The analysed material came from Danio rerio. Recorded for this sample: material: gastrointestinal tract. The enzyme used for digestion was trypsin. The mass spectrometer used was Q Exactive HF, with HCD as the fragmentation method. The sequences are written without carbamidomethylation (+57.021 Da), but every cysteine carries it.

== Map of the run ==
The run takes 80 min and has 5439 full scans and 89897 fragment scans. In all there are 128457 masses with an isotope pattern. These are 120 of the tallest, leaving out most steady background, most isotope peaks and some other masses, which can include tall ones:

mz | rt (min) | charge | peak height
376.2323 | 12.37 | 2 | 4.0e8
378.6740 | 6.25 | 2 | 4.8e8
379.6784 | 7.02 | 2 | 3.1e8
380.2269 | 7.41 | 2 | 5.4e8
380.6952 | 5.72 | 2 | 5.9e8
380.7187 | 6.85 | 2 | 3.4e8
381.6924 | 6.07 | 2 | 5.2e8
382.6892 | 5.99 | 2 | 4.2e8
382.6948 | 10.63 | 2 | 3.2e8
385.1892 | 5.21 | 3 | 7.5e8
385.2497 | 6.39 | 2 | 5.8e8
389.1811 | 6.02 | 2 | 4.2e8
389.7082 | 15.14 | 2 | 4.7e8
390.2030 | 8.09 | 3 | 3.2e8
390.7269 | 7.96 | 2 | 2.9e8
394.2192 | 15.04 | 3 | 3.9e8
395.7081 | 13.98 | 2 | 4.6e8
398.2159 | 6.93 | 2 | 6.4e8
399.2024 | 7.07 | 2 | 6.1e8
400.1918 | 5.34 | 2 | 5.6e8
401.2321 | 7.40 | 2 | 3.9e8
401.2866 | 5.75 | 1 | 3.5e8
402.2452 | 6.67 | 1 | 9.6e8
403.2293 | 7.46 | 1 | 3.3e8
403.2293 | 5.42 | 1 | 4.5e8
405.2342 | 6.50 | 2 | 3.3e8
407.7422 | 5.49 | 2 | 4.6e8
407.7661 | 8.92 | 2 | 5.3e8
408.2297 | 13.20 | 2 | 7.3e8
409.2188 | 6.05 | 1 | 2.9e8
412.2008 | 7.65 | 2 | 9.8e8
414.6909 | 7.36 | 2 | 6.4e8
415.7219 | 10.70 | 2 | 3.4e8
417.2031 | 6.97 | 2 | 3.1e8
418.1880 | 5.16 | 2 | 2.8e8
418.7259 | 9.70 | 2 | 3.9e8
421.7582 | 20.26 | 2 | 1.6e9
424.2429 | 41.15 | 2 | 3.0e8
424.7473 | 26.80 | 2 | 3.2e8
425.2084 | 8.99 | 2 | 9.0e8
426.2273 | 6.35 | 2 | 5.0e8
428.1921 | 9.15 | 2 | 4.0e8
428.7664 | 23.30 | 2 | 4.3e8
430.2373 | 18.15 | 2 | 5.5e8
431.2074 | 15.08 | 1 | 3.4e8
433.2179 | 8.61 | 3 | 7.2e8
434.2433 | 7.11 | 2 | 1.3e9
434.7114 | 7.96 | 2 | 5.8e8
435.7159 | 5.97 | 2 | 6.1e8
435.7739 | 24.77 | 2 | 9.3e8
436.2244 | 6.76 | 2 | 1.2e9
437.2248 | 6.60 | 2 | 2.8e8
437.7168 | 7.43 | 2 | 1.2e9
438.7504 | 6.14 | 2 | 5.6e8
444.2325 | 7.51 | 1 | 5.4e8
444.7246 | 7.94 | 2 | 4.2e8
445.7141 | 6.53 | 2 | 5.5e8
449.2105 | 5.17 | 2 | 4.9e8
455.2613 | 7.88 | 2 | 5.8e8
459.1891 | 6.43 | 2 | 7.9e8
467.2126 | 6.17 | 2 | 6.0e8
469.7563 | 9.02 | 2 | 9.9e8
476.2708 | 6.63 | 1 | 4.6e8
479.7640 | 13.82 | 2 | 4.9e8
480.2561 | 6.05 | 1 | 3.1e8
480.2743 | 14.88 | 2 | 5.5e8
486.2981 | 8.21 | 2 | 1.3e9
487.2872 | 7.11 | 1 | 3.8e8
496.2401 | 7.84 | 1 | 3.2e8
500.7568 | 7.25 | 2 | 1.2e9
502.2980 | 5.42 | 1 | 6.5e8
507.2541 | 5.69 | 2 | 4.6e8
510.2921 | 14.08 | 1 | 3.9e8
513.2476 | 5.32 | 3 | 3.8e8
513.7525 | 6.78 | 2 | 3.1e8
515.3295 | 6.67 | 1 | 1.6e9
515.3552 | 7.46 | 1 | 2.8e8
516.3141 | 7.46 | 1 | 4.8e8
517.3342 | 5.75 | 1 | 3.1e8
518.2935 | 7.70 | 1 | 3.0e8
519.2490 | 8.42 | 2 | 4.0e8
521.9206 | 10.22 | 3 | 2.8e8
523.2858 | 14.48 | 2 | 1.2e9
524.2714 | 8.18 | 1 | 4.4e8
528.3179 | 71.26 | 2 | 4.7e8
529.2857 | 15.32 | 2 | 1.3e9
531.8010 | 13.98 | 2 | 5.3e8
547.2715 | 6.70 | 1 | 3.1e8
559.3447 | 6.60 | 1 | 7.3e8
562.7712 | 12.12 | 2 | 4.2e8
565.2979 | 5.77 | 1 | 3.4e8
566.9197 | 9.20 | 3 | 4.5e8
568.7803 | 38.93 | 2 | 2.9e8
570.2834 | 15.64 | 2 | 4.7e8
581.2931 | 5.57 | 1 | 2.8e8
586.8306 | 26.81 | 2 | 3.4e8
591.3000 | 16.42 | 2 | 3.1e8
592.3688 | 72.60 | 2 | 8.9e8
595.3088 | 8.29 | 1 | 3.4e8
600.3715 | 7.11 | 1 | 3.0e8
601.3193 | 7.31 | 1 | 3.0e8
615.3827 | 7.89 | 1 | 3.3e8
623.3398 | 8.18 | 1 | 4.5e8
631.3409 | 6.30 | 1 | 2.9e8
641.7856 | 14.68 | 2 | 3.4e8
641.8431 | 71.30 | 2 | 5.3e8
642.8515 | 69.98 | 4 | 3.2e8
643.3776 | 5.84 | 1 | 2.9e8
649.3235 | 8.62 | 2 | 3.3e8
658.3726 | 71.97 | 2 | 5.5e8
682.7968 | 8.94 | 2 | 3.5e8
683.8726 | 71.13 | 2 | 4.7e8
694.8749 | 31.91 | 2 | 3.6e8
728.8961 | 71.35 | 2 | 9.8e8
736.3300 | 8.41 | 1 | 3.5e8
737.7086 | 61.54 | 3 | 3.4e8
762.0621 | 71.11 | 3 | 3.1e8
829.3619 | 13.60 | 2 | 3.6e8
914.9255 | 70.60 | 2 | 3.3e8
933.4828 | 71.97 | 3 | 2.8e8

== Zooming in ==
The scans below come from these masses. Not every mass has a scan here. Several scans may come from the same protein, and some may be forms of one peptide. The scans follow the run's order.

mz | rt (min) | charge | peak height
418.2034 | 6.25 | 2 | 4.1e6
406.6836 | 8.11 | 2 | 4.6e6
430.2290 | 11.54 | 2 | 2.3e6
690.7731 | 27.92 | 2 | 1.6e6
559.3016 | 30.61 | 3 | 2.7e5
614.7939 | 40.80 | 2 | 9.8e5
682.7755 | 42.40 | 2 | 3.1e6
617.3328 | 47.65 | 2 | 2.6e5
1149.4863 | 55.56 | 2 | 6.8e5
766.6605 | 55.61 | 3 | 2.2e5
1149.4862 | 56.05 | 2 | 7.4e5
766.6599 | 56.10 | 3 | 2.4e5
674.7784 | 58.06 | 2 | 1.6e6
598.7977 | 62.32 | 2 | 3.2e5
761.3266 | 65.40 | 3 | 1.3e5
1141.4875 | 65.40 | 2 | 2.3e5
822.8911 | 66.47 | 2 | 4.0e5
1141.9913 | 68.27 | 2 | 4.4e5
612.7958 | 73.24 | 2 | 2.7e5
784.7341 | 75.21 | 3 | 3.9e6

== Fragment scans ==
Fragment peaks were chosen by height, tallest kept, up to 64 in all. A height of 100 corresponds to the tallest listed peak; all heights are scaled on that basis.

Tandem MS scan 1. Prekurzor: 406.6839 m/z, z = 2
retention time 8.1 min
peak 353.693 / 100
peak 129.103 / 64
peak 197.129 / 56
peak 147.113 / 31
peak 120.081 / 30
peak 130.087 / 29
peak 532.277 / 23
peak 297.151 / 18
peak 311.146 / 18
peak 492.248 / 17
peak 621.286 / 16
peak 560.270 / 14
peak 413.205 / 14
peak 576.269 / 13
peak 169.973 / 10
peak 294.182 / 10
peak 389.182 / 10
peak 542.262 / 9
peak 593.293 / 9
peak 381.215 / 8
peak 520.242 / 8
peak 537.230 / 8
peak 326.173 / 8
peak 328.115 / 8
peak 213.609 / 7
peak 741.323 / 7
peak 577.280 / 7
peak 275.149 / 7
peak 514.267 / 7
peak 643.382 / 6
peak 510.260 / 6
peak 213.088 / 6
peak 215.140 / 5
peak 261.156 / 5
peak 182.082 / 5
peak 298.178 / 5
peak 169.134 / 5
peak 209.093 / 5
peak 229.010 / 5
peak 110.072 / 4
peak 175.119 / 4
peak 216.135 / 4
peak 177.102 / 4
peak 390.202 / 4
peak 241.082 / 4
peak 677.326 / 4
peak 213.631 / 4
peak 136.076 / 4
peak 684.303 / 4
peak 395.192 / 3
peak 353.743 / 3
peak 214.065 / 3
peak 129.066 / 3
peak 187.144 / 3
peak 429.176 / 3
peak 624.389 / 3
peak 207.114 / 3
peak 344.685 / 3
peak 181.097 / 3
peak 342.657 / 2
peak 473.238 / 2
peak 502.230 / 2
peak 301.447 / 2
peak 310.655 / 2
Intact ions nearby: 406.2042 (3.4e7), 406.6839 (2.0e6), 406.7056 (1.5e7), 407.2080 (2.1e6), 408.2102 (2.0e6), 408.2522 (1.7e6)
Fragment annotation: Imm-F at 120.081, b2 at 129.066, y1-H2O at 129.103, y1-NH3 at 130.087, y1 at 147.113, y3 at 261.156, y6-CH4SO²⁺ at 310.655, y6²⁺ at 342.657, y4 at 390.202, y5-CH4SO at 473.238, y5 at 537.230, y7-CH4SO at 677.326, y6 at 684.303, y7 at 741.323
Possible peptides:
1. AGFM[Oxidation]EGGK - 99%

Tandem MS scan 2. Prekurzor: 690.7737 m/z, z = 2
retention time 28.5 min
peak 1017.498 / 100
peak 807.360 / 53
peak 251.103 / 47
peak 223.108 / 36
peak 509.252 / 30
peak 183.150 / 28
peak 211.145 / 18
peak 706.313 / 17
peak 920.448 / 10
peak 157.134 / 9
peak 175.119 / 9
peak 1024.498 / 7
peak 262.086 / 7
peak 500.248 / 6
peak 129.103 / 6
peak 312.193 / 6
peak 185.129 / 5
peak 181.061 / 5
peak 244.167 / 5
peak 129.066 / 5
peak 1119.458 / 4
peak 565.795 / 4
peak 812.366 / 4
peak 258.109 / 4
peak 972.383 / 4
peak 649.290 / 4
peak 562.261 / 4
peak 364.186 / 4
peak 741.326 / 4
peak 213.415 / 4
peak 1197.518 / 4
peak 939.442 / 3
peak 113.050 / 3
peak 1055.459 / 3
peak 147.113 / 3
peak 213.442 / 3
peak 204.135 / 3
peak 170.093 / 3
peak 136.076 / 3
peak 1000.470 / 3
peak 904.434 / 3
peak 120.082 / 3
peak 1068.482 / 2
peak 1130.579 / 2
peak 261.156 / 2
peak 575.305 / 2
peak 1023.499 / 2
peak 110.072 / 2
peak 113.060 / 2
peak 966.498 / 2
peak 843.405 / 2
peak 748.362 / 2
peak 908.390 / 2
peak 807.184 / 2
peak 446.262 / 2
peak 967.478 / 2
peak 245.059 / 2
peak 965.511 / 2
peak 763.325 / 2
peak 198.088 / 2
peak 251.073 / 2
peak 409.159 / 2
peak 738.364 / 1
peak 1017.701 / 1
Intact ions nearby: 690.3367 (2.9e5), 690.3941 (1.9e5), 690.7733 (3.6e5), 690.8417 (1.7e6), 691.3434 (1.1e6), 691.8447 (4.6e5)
Against scan 1, this peptide measures about 568.18 Da heavier. Recurring here: that scan's y1, y3 and y7.
Fragment annotation: Imm-F at 120.082, y1-H2O at 129.103, y1 at 147.113, b2-CH4SO at 198.088, y2 at 204.135, b2-NH3 at 245.059, y3 at 261.156, b2 at 262.086, b3 at 409.159, y7 at 741.326, y8-CH4SO at 748.362, y8 at 812.366, y9-CH4SO at 908.390, y9 at 972.383, y10-CH4SO at 1055.459, y10 at 1119.458
Possible peptides:
1. NM[Oxidation]FCAGFM[Oxidation]EGGK - 90%
Further peaks fit a co-eluting peptide: ALEESNYELEGK, charge 2, m/z 691.33; its peaks: b2 at 185.129, y4 at 446.262, y5 at 575.305, y6 at 738.364, y8 at 939.442, y9 at 1068.482

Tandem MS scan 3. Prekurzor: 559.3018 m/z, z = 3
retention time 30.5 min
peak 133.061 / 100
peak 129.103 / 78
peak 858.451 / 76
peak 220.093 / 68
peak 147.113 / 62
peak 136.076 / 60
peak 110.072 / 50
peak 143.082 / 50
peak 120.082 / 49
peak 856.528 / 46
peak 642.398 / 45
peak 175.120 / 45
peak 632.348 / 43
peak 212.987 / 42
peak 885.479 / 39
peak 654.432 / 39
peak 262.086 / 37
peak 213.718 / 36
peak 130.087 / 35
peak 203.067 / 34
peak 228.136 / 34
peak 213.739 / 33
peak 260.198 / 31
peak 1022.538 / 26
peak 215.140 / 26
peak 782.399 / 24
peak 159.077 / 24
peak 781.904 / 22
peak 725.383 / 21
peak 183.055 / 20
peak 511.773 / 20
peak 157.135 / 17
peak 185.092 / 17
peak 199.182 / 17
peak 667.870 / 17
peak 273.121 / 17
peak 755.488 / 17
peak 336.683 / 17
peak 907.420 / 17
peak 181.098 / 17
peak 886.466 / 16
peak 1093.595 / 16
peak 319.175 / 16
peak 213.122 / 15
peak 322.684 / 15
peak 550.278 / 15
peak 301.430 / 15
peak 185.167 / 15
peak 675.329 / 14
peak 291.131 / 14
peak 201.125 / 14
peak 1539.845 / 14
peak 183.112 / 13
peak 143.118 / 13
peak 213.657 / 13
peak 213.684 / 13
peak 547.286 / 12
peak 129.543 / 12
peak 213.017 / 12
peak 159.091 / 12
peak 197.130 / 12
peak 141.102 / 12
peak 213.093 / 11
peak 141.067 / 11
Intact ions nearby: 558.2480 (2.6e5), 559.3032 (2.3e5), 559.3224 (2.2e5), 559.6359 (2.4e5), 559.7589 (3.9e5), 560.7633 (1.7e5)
Fragment annotation: Imm-H at 110.072, y1 at 175.120, b2 at 228.136, y3 at 319.175, y9²⁺ at 511.773, y10²⁺ at 547.286, y12²⁺ at 632.348, y6 at 642.398, y13²⁺ at 667.870, y15²⁺ at 781.904, y15²⁺ M+1 at 782.399, y8 at 885.479, y9 at 1022.538, y10 at 1093.595
Possible peptides:
1. INNAGLAHNEPLLSGR - 99%

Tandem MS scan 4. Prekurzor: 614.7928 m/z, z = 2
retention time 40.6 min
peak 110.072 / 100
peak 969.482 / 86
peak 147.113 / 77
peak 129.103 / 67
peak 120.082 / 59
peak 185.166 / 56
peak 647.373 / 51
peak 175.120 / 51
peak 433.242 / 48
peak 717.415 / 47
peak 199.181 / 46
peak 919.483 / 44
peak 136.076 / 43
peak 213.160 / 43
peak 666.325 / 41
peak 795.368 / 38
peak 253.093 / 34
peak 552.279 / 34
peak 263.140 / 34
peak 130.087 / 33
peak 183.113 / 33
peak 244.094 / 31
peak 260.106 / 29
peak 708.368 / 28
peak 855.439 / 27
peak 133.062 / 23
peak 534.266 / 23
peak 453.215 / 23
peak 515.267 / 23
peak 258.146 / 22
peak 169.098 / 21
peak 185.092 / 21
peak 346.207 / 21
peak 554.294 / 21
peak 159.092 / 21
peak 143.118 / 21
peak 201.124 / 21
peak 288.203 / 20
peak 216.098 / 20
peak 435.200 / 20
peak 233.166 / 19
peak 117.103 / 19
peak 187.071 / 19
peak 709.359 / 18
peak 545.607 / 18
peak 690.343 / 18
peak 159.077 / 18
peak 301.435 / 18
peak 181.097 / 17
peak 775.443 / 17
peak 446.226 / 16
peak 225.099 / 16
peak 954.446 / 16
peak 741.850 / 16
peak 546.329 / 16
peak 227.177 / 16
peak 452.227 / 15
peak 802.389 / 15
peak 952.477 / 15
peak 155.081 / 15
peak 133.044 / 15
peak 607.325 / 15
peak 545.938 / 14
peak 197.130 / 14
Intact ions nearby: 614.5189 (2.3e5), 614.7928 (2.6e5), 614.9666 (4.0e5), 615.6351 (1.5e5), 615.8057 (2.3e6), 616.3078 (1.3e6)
Fragment annotation: Imm-F at 120.082, Imm-C(cam) at 133.044, Imm-W at 159.092, y1 at 175.120, b2 at 260.106, y2 at 288.203, y4 at 607.325, y5 at 708.368, y6 at 855.439, y7 at 969.482
Possible peptides:
1. VCNFTTW[Dioxidation]IR - 85%

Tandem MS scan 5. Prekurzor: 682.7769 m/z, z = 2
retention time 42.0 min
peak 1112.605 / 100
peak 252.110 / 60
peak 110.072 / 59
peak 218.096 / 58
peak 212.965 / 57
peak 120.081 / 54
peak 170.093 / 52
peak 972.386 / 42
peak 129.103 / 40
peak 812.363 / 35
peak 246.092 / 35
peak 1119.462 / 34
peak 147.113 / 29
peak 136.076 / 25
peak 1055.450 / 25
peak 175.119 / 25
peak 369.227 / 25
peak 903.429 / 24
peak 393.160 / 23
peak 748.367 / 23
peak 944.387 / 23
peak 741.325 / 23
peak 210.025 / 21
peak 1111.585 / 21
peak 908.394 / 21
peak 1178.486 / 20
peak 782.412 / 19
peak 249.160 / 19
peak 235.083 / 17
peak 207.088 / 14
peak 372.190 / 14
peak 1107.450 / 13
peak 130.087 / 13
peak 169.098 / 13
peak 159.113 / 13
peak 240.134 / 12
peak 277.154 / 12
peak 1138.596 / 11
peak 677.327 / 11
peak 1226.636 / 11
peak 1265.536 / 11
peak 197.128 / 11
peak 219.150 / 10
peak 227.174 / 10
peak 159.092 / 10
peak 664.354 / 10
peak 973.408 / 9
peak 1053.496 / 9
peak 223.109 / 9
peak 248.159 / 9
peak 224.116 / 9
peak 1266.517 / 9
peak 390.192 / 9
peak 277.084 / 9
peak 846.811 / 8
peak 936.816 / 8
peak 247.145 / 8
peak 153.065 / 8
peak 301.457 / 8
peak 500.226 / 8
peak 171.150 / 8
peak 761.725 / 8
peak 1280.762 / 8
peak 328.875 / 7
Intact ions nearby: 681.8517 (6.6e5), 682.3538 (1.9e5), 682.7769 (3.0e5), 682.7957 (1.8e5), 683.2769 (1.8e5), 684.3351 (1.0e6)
Compared with scan 2, this peptide measures about 15.99 Da lighter. The peaks in common include scan 2's y1, y7, y8, y9 and y10. Moved by the same mass: scan 2's b2 to 246.092, b3 to 393.160.
Fragment annotation: Imm-F at 120.081, y1-H2O at 129.103, y1-NH3 at 130.087, y1 at 147.113, a2 at 218.096, b2 at 246.092, y4-H2O at 372.190, b3 at 393.160, y7-CH4SO at 677.327, y7 at 741.325, y8-CH4SO at 748.367, y8 at 812.363, y9-CH4SO at 908.394, y9 at 972.386, y10 at 1119.462
Possible peptides:
1. NMFCAGFM[Oxidation]EGGK - 99%

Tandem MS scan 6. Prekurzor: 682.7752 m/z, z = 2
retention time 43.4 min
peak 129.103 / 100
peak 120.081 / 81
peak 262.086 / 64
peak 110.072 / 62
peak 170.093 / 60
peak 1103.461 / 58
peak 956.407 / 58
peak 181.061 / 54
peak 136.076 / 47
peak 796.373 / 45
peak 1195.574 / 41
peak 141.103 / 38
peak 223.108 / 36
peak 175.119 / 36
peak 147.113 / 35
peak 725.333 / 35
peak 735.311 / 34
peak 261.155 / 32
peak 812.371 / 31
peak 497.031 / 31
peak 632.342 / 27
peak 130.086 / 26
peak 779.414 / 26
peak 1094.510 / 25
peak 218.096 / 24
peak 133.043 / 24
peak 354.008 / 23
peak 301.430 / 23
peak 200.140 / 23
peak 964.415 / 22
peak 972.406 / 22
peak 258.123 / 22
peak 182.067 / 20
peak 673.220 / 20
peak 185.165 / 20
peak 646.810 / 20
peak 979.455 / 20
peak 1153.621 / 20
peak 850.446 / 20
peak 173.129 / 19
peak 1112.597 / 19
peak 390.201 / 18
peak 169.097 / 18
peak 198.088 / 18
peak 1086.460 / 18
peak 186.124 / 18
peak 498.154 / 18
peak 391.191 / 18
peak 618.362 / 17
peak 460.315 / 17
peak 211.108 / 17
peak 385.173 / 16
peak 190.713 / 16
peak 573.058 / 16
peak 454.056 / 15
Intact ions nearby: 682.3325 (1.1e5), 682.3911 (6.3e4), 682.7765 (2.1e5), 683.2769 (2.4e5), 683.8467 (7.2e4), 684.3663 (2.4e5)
Relative to scan 2, this peptide measures about 16.00 Da lighter. The peaks in common include that scan's b2, y1 and y3. Shifted by that mass: scan 2's y7 to 725.333, y8 to 796.373, y9 to 956.407, y10 to 1103.461.
Fragment annotation: Imm-F at 120.081, y1-H2O at 129.103, y1-NH3 at 130.086, Imm-C(cam) at 133.043, y1 at 147.113, y2-H2O at 186.124, b2-CH4SO at 198.088, y3 at 261.155, b2 at 262.086, y4 at 390.201, y7 at 725.333, y8 at 796.373, y9 at 956.407, y10 at 1103.461
Possible peptides:
1. NM[Oxidation]FCAGFMEGGK - 99%

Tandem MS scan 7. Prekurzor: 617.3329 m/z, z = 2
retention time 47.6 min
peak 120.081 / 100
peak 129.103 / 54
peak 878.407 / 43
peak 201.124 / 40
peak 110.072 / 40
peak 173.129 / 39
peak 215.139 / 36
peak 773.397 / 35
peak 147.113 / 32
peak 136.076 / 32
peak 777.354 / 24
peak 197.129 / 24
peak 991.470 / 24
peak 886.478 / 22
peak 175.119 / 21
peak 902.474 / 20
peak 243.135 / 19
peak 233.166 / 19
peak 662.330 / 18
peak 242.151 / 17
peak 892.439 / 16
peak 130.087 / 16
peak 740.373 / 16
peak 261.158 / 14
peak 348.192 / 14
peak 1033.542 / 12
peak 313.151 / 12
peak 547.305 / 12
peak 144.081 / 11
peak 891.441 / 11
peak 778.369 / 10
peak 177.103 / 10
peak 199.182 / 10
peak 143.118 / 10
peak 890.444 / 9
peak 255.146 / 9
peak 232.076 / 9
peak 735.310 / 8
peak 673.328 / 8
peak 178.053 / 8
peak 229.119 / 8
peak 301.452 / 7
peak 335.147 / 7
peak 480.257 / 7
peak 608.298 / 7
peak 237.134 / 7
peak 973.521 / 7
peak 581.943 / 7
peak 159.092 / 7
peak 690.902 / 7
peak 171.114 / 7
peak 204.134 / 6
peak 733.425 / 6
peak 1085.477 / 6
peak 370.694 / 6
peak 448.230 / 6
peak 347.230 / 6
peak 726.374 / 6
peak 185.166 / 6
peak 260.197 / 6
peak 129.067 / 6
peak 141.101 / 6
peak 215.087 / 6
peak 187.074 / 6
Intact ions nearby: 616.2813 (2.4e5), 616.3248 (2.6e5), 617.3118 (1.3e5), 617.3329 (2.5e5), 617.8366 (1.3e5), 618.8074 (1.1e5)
Fragment annotation: Imm-F at 120.081, y1-H2O at 129.103, y1-NH3 at 130.087, y1 at 147.113, a2 at 173.129, b2 at 201.124, y2 at 261.158, b3 at 348.192, y7 at 773.397, y8 at 886.478, b9 at 973.521, y9 at 1033.542
Possible peptides:
1. SLFLGNLNNNK - 99%

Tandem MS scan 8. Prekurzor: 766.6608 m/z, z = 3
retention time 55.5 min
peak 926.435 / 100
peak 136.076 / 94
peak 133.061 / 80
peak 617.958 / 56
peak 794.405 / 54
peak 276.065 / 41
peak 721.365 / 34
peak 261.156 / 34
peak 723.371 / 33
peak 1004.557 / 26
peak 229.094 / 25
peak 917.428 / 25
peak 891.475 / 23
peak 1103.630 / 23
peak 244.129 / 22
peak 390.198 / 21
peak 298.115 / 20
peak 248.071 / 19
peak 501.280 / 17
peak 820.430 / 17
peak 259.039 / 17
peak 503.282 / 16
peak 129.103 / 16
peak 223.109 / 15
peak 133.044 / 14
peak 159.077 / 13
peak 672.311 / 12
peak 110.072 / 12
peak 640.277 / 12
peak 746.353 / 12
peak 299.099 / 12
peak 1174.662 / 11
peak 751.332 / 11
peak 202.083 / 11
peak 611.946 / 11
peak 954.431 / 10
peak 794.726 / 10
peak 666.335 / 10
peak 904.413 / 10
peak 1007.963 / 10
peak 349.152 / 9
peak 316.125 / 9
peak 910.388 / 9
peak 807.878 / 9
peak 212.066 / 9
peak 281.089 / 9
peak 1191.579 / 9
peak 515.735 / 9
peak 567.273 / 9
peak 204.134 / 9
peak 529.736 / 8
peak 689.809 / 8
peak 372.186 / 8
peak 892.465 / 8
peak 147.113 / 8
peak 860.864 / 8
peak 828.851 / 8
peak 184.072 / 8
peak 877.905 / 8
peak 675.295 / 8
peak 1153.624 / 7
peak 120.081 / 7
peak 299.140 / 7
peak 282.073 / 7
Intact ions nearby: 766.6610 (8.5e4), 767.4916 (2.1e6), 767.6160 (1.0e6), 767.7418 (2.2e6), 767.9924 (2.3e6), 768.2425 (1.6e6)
Compared with scan 2, this peptide measures about 917.43 Da heavier. Recurring here: scan 2's y1, y2 and y3.
Fragment annotation: Imm-F at 120.081, y1-H2O at 129.103, Imm-C(cam) at 133.044, Imm-Y at 136.076, y1 at 147.113, y2 at 204.134, y3-NH3 at 244.129, y3 at 261.156, b3 at 349.152, y4-H2O at 372.186, y4 at 390.198
Possible peptides:
1. NAYPGQISSNM[Oxidation]FCAGFM[Oxidation]EGGK - 90%

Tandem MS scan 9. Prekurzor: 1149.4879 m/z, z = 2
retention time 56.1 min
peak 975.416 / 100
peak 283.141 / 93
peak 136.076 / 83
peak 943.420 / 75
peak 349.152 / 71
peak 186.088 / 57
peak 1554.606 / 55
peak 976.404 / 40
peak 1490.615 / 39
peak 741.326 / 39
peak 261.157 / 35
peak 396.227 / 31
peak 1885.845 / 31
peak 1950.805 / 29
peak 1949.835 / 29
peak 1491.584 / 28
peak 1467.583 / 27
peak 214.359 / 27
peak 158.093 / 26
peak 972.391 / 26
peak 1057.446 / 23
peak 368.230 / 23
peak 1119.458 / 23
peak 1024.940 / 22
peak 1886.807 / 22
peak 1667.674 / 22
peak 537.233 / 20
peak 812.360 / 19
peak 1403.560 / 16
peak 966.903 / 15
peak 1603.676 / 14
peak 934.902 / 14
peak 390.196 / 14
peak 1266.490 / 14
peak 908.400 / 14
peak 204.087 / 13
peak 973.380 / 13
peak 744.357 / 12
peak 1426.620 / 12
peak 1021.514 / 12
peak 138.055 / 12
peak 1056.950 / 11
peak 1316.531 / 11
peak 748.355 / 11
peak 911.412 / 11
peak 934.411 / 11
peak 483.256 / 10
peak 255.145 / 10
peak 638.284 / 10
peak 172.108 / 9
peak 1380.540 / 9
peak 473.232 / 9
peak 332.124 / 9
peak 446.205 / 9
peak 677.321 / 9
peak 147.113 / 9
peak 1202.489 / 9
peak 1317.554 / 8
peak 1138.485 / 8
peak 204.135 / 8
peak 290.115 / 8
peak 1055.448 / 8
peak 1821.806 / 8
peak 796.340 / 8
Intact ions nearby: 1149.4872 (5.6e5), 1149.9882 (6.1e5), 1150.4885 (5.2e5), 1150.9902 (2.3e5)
Same neutral mass as scan 8, in a different charge state. The peaks in common include scan 8's b3, y1, y2, y3 and y4.
Fragment annotation: Imm-Y at 136.076, y1 at 147.113, a2 at 158.093, b2 at 186.088, y2 at 204.135, y3 at 261.157, int PGQ at 283.141, b3-NH3 at 332.124, b3 at 349.152, y4 at 390.196, int PGQI at 396.227, b4 at 446.205, int PGQIS at 483.256, y5 at 537.233, y7 at 741.326, b7 at 744.357, y8 at 812.360, y9-CH4SO at 908.400, y18-CH4SO²⁺ at 943.420, y18-NH3²⁺ at 966.903, y9 at 972.391, y18²⁺ at 975.416, y19²⁺ at 1056.950, y19²⁺ M+1 at 1057.446, y10 at 1119.458, y11 at 1266.490, y12 at 1380.540, y13 at 1467.583, y14-CH4SO at 1490.615, y14 at 1554.606, y15 at 1667.674, y18 at 1949.835
Possible peptides:
1. NAYPGQISSNM[Oxidation]FCAGFM[Oxidation]EGGK - 99%

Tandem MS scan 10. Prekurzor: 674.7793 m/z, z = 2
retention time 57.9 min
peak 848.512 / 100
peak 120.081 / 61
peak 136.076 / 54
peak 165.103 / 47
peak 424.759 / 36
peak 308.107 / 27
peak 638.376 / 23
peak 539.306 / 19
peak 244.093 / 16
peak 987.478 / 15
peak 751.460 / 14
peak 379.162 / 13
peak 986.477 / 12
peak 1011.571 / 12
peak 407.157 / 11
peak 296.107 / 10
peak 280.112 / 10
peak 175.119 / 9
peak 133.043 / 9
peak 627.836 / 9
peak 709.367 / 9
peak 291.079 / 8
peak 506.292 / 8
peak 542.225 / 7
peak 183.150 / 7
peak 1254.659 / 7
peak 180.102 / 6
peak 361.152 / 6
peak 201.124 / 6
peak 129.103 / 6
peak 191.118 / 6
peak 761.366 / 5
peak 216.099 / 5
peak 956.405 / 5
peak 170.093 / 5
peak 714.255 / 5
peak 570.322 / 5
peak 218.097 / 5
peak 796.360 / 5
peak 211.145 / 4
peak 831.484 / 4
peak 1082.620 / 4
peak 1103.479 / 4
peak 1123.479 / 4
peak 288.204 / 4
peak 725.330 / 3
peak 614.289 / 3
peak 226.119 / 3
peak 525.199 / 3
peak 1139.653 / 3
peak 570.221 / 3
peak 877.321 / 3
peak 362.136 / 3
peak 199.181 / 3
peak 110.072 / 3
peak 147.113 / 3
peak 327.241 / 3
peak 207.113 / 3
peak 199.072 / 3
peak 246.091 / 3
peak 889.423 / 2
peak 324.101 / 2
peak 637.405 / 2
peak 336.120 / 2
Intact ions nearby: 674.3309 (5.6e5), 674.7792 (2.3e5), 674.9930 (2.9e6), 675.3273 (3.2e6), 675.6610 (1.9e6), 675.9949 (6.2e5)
Relative to scan 6, the neutral mass is about 15.99 Da lighter. Shared peaks include scan 6's y1, y7, y8, y9 and y10. Moved by the same mass: scan 6's b2 to 246.091.
Fragment annotation: Imm-F at 120.081, y1-H2O at 129.103, Imm-C(cam) at 133.043, y1 at 147.113, a2 at 218.097, b2 at 246.091, y7 at 725.330, y8 at 796.360, y9 at 956.405, y10 at 1103.479
Possible peptides:
1. NMFCAGFMEGGK - 90%

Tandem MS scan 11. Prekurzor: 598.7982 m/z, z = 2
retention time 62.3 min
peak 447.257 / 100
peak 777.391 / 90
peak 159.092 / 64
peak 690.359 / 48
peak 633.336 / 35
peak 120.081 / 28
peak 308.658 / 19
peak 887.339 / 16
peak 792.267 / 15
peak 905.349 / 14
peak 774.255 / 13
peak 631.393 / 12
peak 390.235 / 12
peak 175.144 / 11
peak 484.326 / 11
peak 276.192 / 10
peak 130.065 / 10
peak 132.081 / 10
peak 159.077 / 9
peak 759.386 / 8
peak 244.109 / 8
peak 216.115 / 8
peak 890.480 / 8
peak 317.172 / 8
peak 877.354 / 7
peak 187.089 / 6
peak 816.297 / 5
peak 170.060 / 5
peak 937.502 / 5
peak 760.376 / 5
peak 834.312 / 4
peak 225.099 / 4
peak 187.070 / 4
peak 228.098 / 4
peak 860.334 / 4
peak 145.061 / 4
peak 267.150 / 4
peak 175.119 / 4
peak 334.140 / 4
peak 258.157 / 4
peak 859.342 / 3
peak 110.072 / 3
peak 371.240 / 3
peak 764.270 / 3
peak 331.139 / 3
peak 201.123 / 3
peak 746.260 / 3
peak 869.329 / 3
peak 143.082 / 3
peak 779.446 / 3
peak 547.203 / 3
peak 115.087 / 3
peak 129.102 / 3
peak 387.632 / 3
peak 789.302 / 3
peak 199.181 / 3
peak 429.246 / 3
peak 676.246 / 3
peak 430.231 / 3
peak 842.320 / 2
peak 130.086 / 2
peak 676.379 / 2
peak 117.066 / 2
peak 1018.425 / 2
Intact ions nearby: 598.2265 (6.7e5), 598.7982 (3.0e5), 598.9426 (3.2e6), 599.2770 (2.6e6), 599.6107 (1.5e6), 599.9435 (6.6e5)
Compared with scan 4, the neutral mass is about 31.99 Da lighter. Recurring here: that scan's y1. Moved by the same mass: scan 4's y5 to 676.379, y7 to 937.502.
Fragment annotation: Imm-F at 120.081, Imm-W at 159.092, y1 at 175.119, y5 at 676.379, y7 at 937.502
Possible peptides:
1. VCNFTTWIR - 90%

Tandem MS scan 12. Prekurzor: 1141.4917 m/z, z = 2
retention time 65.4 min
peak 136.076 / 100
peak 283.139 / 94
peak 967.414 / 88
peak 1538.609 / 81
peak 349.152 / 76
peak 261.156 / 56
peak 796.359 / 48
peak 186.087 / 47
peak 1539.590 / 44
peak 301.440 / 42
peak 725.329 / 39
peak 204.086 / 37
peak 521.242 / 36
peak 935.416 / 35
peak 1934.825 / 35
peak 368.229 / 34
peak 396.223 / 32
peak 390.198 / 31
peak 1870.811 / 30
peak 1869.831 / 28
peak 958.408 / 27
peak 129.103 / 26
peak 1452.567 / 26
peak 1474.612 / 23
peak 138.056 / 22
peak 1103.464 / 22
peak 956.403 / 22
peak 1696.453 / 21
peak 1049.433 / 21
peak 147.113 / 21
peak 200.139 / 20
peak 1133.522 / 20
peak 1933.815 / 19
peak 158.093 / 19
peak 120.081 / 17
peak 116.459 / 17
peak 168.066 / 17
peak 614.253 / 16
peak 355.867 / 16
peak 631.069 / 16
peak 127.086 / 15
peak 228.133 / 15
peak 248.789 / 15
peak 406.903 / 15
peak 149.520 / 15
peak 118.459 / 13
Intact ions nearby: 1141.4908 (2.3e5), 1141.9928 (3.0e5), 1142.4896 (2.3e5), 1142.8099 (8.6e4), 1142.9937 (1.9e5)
Relative to scan 8, the neutral mass is about 15.99 Da lighter. Recurring here: that scan's b3, y1, y3 and y4.
Fragment annotation: Imm-F at 120.081, y1-H2O at 129.103, Imm-Y at 136.076, y1 at 147.113, a2 at 158.093, b2 at 186.087, y3 at 261.156, int PGQ at 283.139, b3 at 349.152, y4 at 390.198, int PGQI at 396.223, y5 at 521.242, b6-NH3 at 614.253, y7 at 725.329, y8 at 796.359, y18-CH4SO²⁺ at 935.416, y9 at 956.403, y18-H2O²⁺ at 958.408, y18²⁺ at 967.414, y10 at 1103.464, y14-CH4SO at 1474.612, y14 at 1538.609, y18-CH4SO at 1869.831, y18 at 1933.815, y18 M+1 at 1934.825
Possible peptides:
1. NAYPGQISSNM[Oxidation]FCAGFMEGGK - 99%

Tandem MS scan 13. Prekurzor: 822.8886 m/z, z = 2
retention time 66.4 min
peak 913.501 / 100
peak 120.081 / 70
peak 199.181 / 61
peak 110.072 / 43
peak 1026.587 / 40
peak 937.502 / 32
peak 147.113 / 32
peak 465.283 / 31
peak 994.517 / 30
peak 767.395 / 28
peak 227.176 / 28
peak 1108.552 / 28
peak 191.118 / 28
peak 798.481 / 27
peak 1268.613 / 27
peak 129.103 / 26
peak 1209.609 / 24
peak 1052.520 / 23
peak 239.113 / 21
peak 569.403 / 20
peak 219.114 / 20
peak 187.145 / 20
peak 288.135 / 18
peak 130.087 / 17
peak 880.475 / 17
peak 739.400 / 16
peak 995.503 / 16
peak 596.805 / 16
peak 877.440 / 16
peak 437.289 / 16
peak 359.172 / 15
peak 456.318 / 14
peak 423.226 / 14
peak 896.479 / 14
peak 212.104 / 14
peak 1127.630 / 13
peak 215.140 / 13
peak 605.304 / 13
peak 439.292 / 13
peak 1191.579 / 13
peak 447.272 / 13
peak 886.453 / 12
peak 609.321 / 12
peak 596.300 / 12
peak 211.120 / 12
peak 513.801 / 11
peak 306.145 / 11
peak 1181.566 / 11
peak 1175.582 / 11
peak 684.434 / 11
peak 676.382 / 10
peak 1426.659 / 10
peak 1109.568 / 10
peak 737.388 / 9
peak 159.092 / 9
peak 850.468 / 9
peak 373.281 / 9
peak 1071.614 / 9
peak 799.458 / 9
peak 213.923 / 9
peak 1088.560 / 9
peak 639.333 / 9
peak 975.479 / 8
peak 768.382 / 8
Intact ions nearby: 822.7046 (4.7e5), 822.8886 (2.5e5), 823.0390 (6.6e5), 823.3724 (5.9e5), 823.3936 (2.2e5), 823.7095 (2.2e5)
Fragment annotation: Imm-F at 120.081, y1-H2O at 129.103, y1-NH3 at 130.087, y1 at 147.113, a2 at 191.118, b2 at 219.114, b3-H2O at 288.135, b3 at 306.145, b4-H2O at 359.172, y3 at 423.226, y5 at 609.321, y6 at 737.388, y7 at 850.468, y8 at 937.502, y9 at 1052.520, y10 at 1181.566, y11 at 1268.613, y13 at 1426.659
Possible peptides:
1. AFSASEDSLQSVFEK - 99%

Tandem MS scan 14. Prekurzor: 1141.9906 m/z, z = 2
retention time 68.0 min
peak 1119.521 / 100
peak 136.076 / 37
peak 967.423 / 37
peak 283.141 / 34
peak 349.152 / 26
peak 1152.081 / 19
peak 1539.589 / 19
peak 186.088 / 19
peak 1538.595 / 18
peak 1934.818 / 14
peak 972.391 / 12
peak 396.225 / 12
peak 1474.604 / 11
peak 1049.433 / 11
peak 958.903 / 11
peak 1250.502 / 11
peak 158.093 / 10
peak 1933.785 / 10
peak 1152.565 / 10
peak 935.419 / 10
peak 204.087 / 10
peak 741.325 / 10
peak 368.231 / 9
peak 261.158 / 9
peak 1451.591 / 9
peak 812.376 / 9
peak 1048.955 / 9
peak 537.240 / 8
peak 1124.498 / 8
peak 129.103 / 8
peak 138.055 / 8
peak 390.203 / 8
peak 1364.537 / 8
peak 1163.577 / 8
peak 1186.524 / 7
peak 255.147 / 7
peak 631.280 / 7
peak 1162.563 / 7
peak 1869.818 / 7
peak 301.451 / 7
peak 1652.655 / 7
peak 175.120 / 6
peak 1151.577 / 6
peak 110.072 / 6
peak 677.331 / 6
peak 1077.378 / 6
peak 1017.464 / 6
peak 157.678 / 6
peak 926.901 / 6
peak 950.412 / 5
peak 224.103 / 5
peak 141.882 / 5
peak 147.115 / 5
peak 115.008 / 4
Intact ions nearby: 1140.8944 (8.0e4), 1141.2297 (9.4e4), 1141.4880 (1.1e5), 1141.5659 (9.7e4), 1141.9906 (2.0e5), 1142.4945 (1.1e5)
Fragment annotation: y1-H2O at 129.103, Imm-Y at 136.076, y1 at 147.115, a2 at 158.093, b2 at 186.088, y3 at 261.158, int PGQ at 283.141, b3 at 349.152, y4 at 390.203, int PGQI at 396.225, y5 at 537.240, b6 at 631.280, y7-CH4SO at 677.331, y7 at 741.325, y8 at 812.376, y18-CH4SO²⁺ at 935.419, y18-NH3²⁺ at 958.903, y18²⁺ at 967.423, y9 at 972.391, y19²⁺ at 1048.955, y11 at 1250.502, y12 at 1364.537, y13 at 1451.591, y14 at 1538.595, y14 M+1 at 1539.589
Possible peptides:
1. NAYPGQISSNMFCAGFM[Oxidation]EGGK at M+1 - 99%

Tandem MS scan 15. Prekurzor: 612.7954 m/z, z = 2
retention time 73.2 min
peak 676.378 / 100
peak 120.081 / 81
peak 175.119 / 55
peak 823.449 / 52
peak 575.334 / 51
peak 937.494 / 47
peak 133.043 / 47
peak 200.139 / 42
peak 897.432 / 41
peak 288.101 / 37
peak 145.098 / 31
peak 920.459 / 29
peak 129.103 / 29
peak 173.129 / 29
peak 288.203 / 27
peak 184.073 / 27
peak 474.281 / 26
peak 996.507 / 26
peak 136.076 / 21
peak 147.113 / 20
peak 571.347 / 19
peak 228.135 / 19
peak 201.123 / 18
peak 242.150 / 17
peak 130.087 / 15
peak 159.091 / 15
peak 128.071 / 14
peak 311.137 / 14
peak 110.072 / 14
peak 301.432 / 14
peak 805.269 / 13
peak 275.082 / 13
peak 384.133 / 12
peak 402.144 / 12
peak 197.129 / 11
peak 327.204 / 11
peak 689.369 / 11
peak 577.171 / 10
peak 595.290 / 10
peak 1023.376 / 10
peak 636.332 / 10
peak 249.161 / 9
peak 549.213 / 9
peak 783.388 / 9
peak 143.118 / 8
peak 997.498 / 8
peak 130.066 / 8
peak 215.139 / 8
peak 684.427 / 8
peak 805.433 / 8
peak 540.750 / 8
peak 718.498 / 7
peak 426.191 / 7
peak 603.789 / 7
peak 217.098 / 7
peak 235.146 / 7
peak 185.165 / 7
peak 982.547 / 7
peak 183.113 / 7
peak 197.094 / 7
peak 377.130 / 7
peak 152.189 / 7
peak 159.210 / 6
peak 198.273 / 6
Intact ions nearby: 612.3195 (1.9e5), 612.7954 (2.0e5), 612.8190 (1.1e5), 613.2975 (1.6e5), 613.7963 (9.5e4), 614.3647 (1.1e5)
Against scan 11, this peptide measures about 27.99 Da heavier. Shared peaks include that scan's y1, y5 and y7.
Fragment annotation: Imm-F at 120.081, b1 at 128.071, Imm-C(cam) at 133.043, Imm-W at 159.091, y1 at 175.119, int CN at 275.082, b2 at 288.101, y2 at 288.203, b3-H2O at 384.133, b3 at 402.144, y3 at 474.281, y8-NH3²⁺ at 540.750, b4 at 549.213, y4 at 575.334, p-H2O²⁺ at 603.789, y5 at 676.378, y6-H2O at 805.433, y6 at 823.449, y7-NH3 at 920.459, y7 at 937.494
Possible peptides:
1. [Formyl]-VCNFTTWIR - 90%

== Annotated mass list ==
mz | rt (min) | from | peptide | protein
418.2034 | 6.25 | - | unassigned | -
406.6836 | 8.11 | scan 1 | AGFM[Oxidation]EGGK | prss1
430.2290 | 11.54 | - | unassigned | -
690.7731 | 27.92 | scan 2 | NM[Oxidation]FCAGFM[Oxidation]EGGK | prss1
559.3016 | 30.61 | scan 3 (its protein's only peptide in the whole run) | INNAGLAHNEPLLSGR | dhrs11a (rests on one peptide)
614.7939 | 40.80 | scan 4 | VCNFTTW[Dioxidation]IR | prss1
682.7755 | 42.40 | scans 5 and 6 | NM[Oxidation]FCAGFMEGGK | prss1
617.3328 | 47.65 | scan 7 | SLFLGNLNNNK | ncl
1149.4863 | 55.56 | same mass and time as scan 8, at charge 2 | NAYPGQISSNM[Oxidation]FCAGFM[Oxidation]EGGK | prss1
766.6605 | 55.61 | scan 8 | NAYPGQISSNM[Oxidation]FCAGFM[Oxidation]EGGK | prss1
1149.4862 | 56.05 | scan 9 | NAYPGQISSNM[Oxidation]FCAGFM[Oxidation]EGGK | prss1
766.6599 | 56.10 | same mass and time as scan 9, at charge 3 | NAYPGQISSNM[Oxidation]FCAGFM[Oxidation]EGGK | prss1
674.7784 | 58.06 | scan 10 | NMFCAGFMEGGK | prss1
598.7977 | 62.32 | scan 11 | VCNFTTWIR | prss1
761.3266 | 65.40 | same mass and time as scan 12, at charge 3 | NAYPGQISSNM[Oxidation]FCAGFMEGGK | prss1
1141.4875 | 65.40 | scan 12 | NAYPGQISSNM[Oxidation]FCAGFMEGGK | prss1
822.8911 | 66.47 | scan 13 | AFSASEDSLQSVFEK | ncl
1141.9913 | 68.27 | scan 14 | NAYPGQISSNMFCAGFM[Oxidation]EGGK at M+1 | prss1
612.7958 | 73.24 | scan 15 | [Formyl]-VCNFTTWIR | prss1
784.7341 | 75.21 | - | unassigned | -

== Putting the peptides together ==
- Scans 1, 2, 4, 5, 6, 8, 9, 10, 11, 12, 14 and 15: 4 peptides of trypsin (prss1, Q561Z7). These scans cover residues 174-194 and 233-241 of its 247 residues.
- Scans 7 and 13: 2 peptides of Nucleolin (ncl, F1R6L6). These scans cover residues 288-298 and 473-487 of its 705 residues.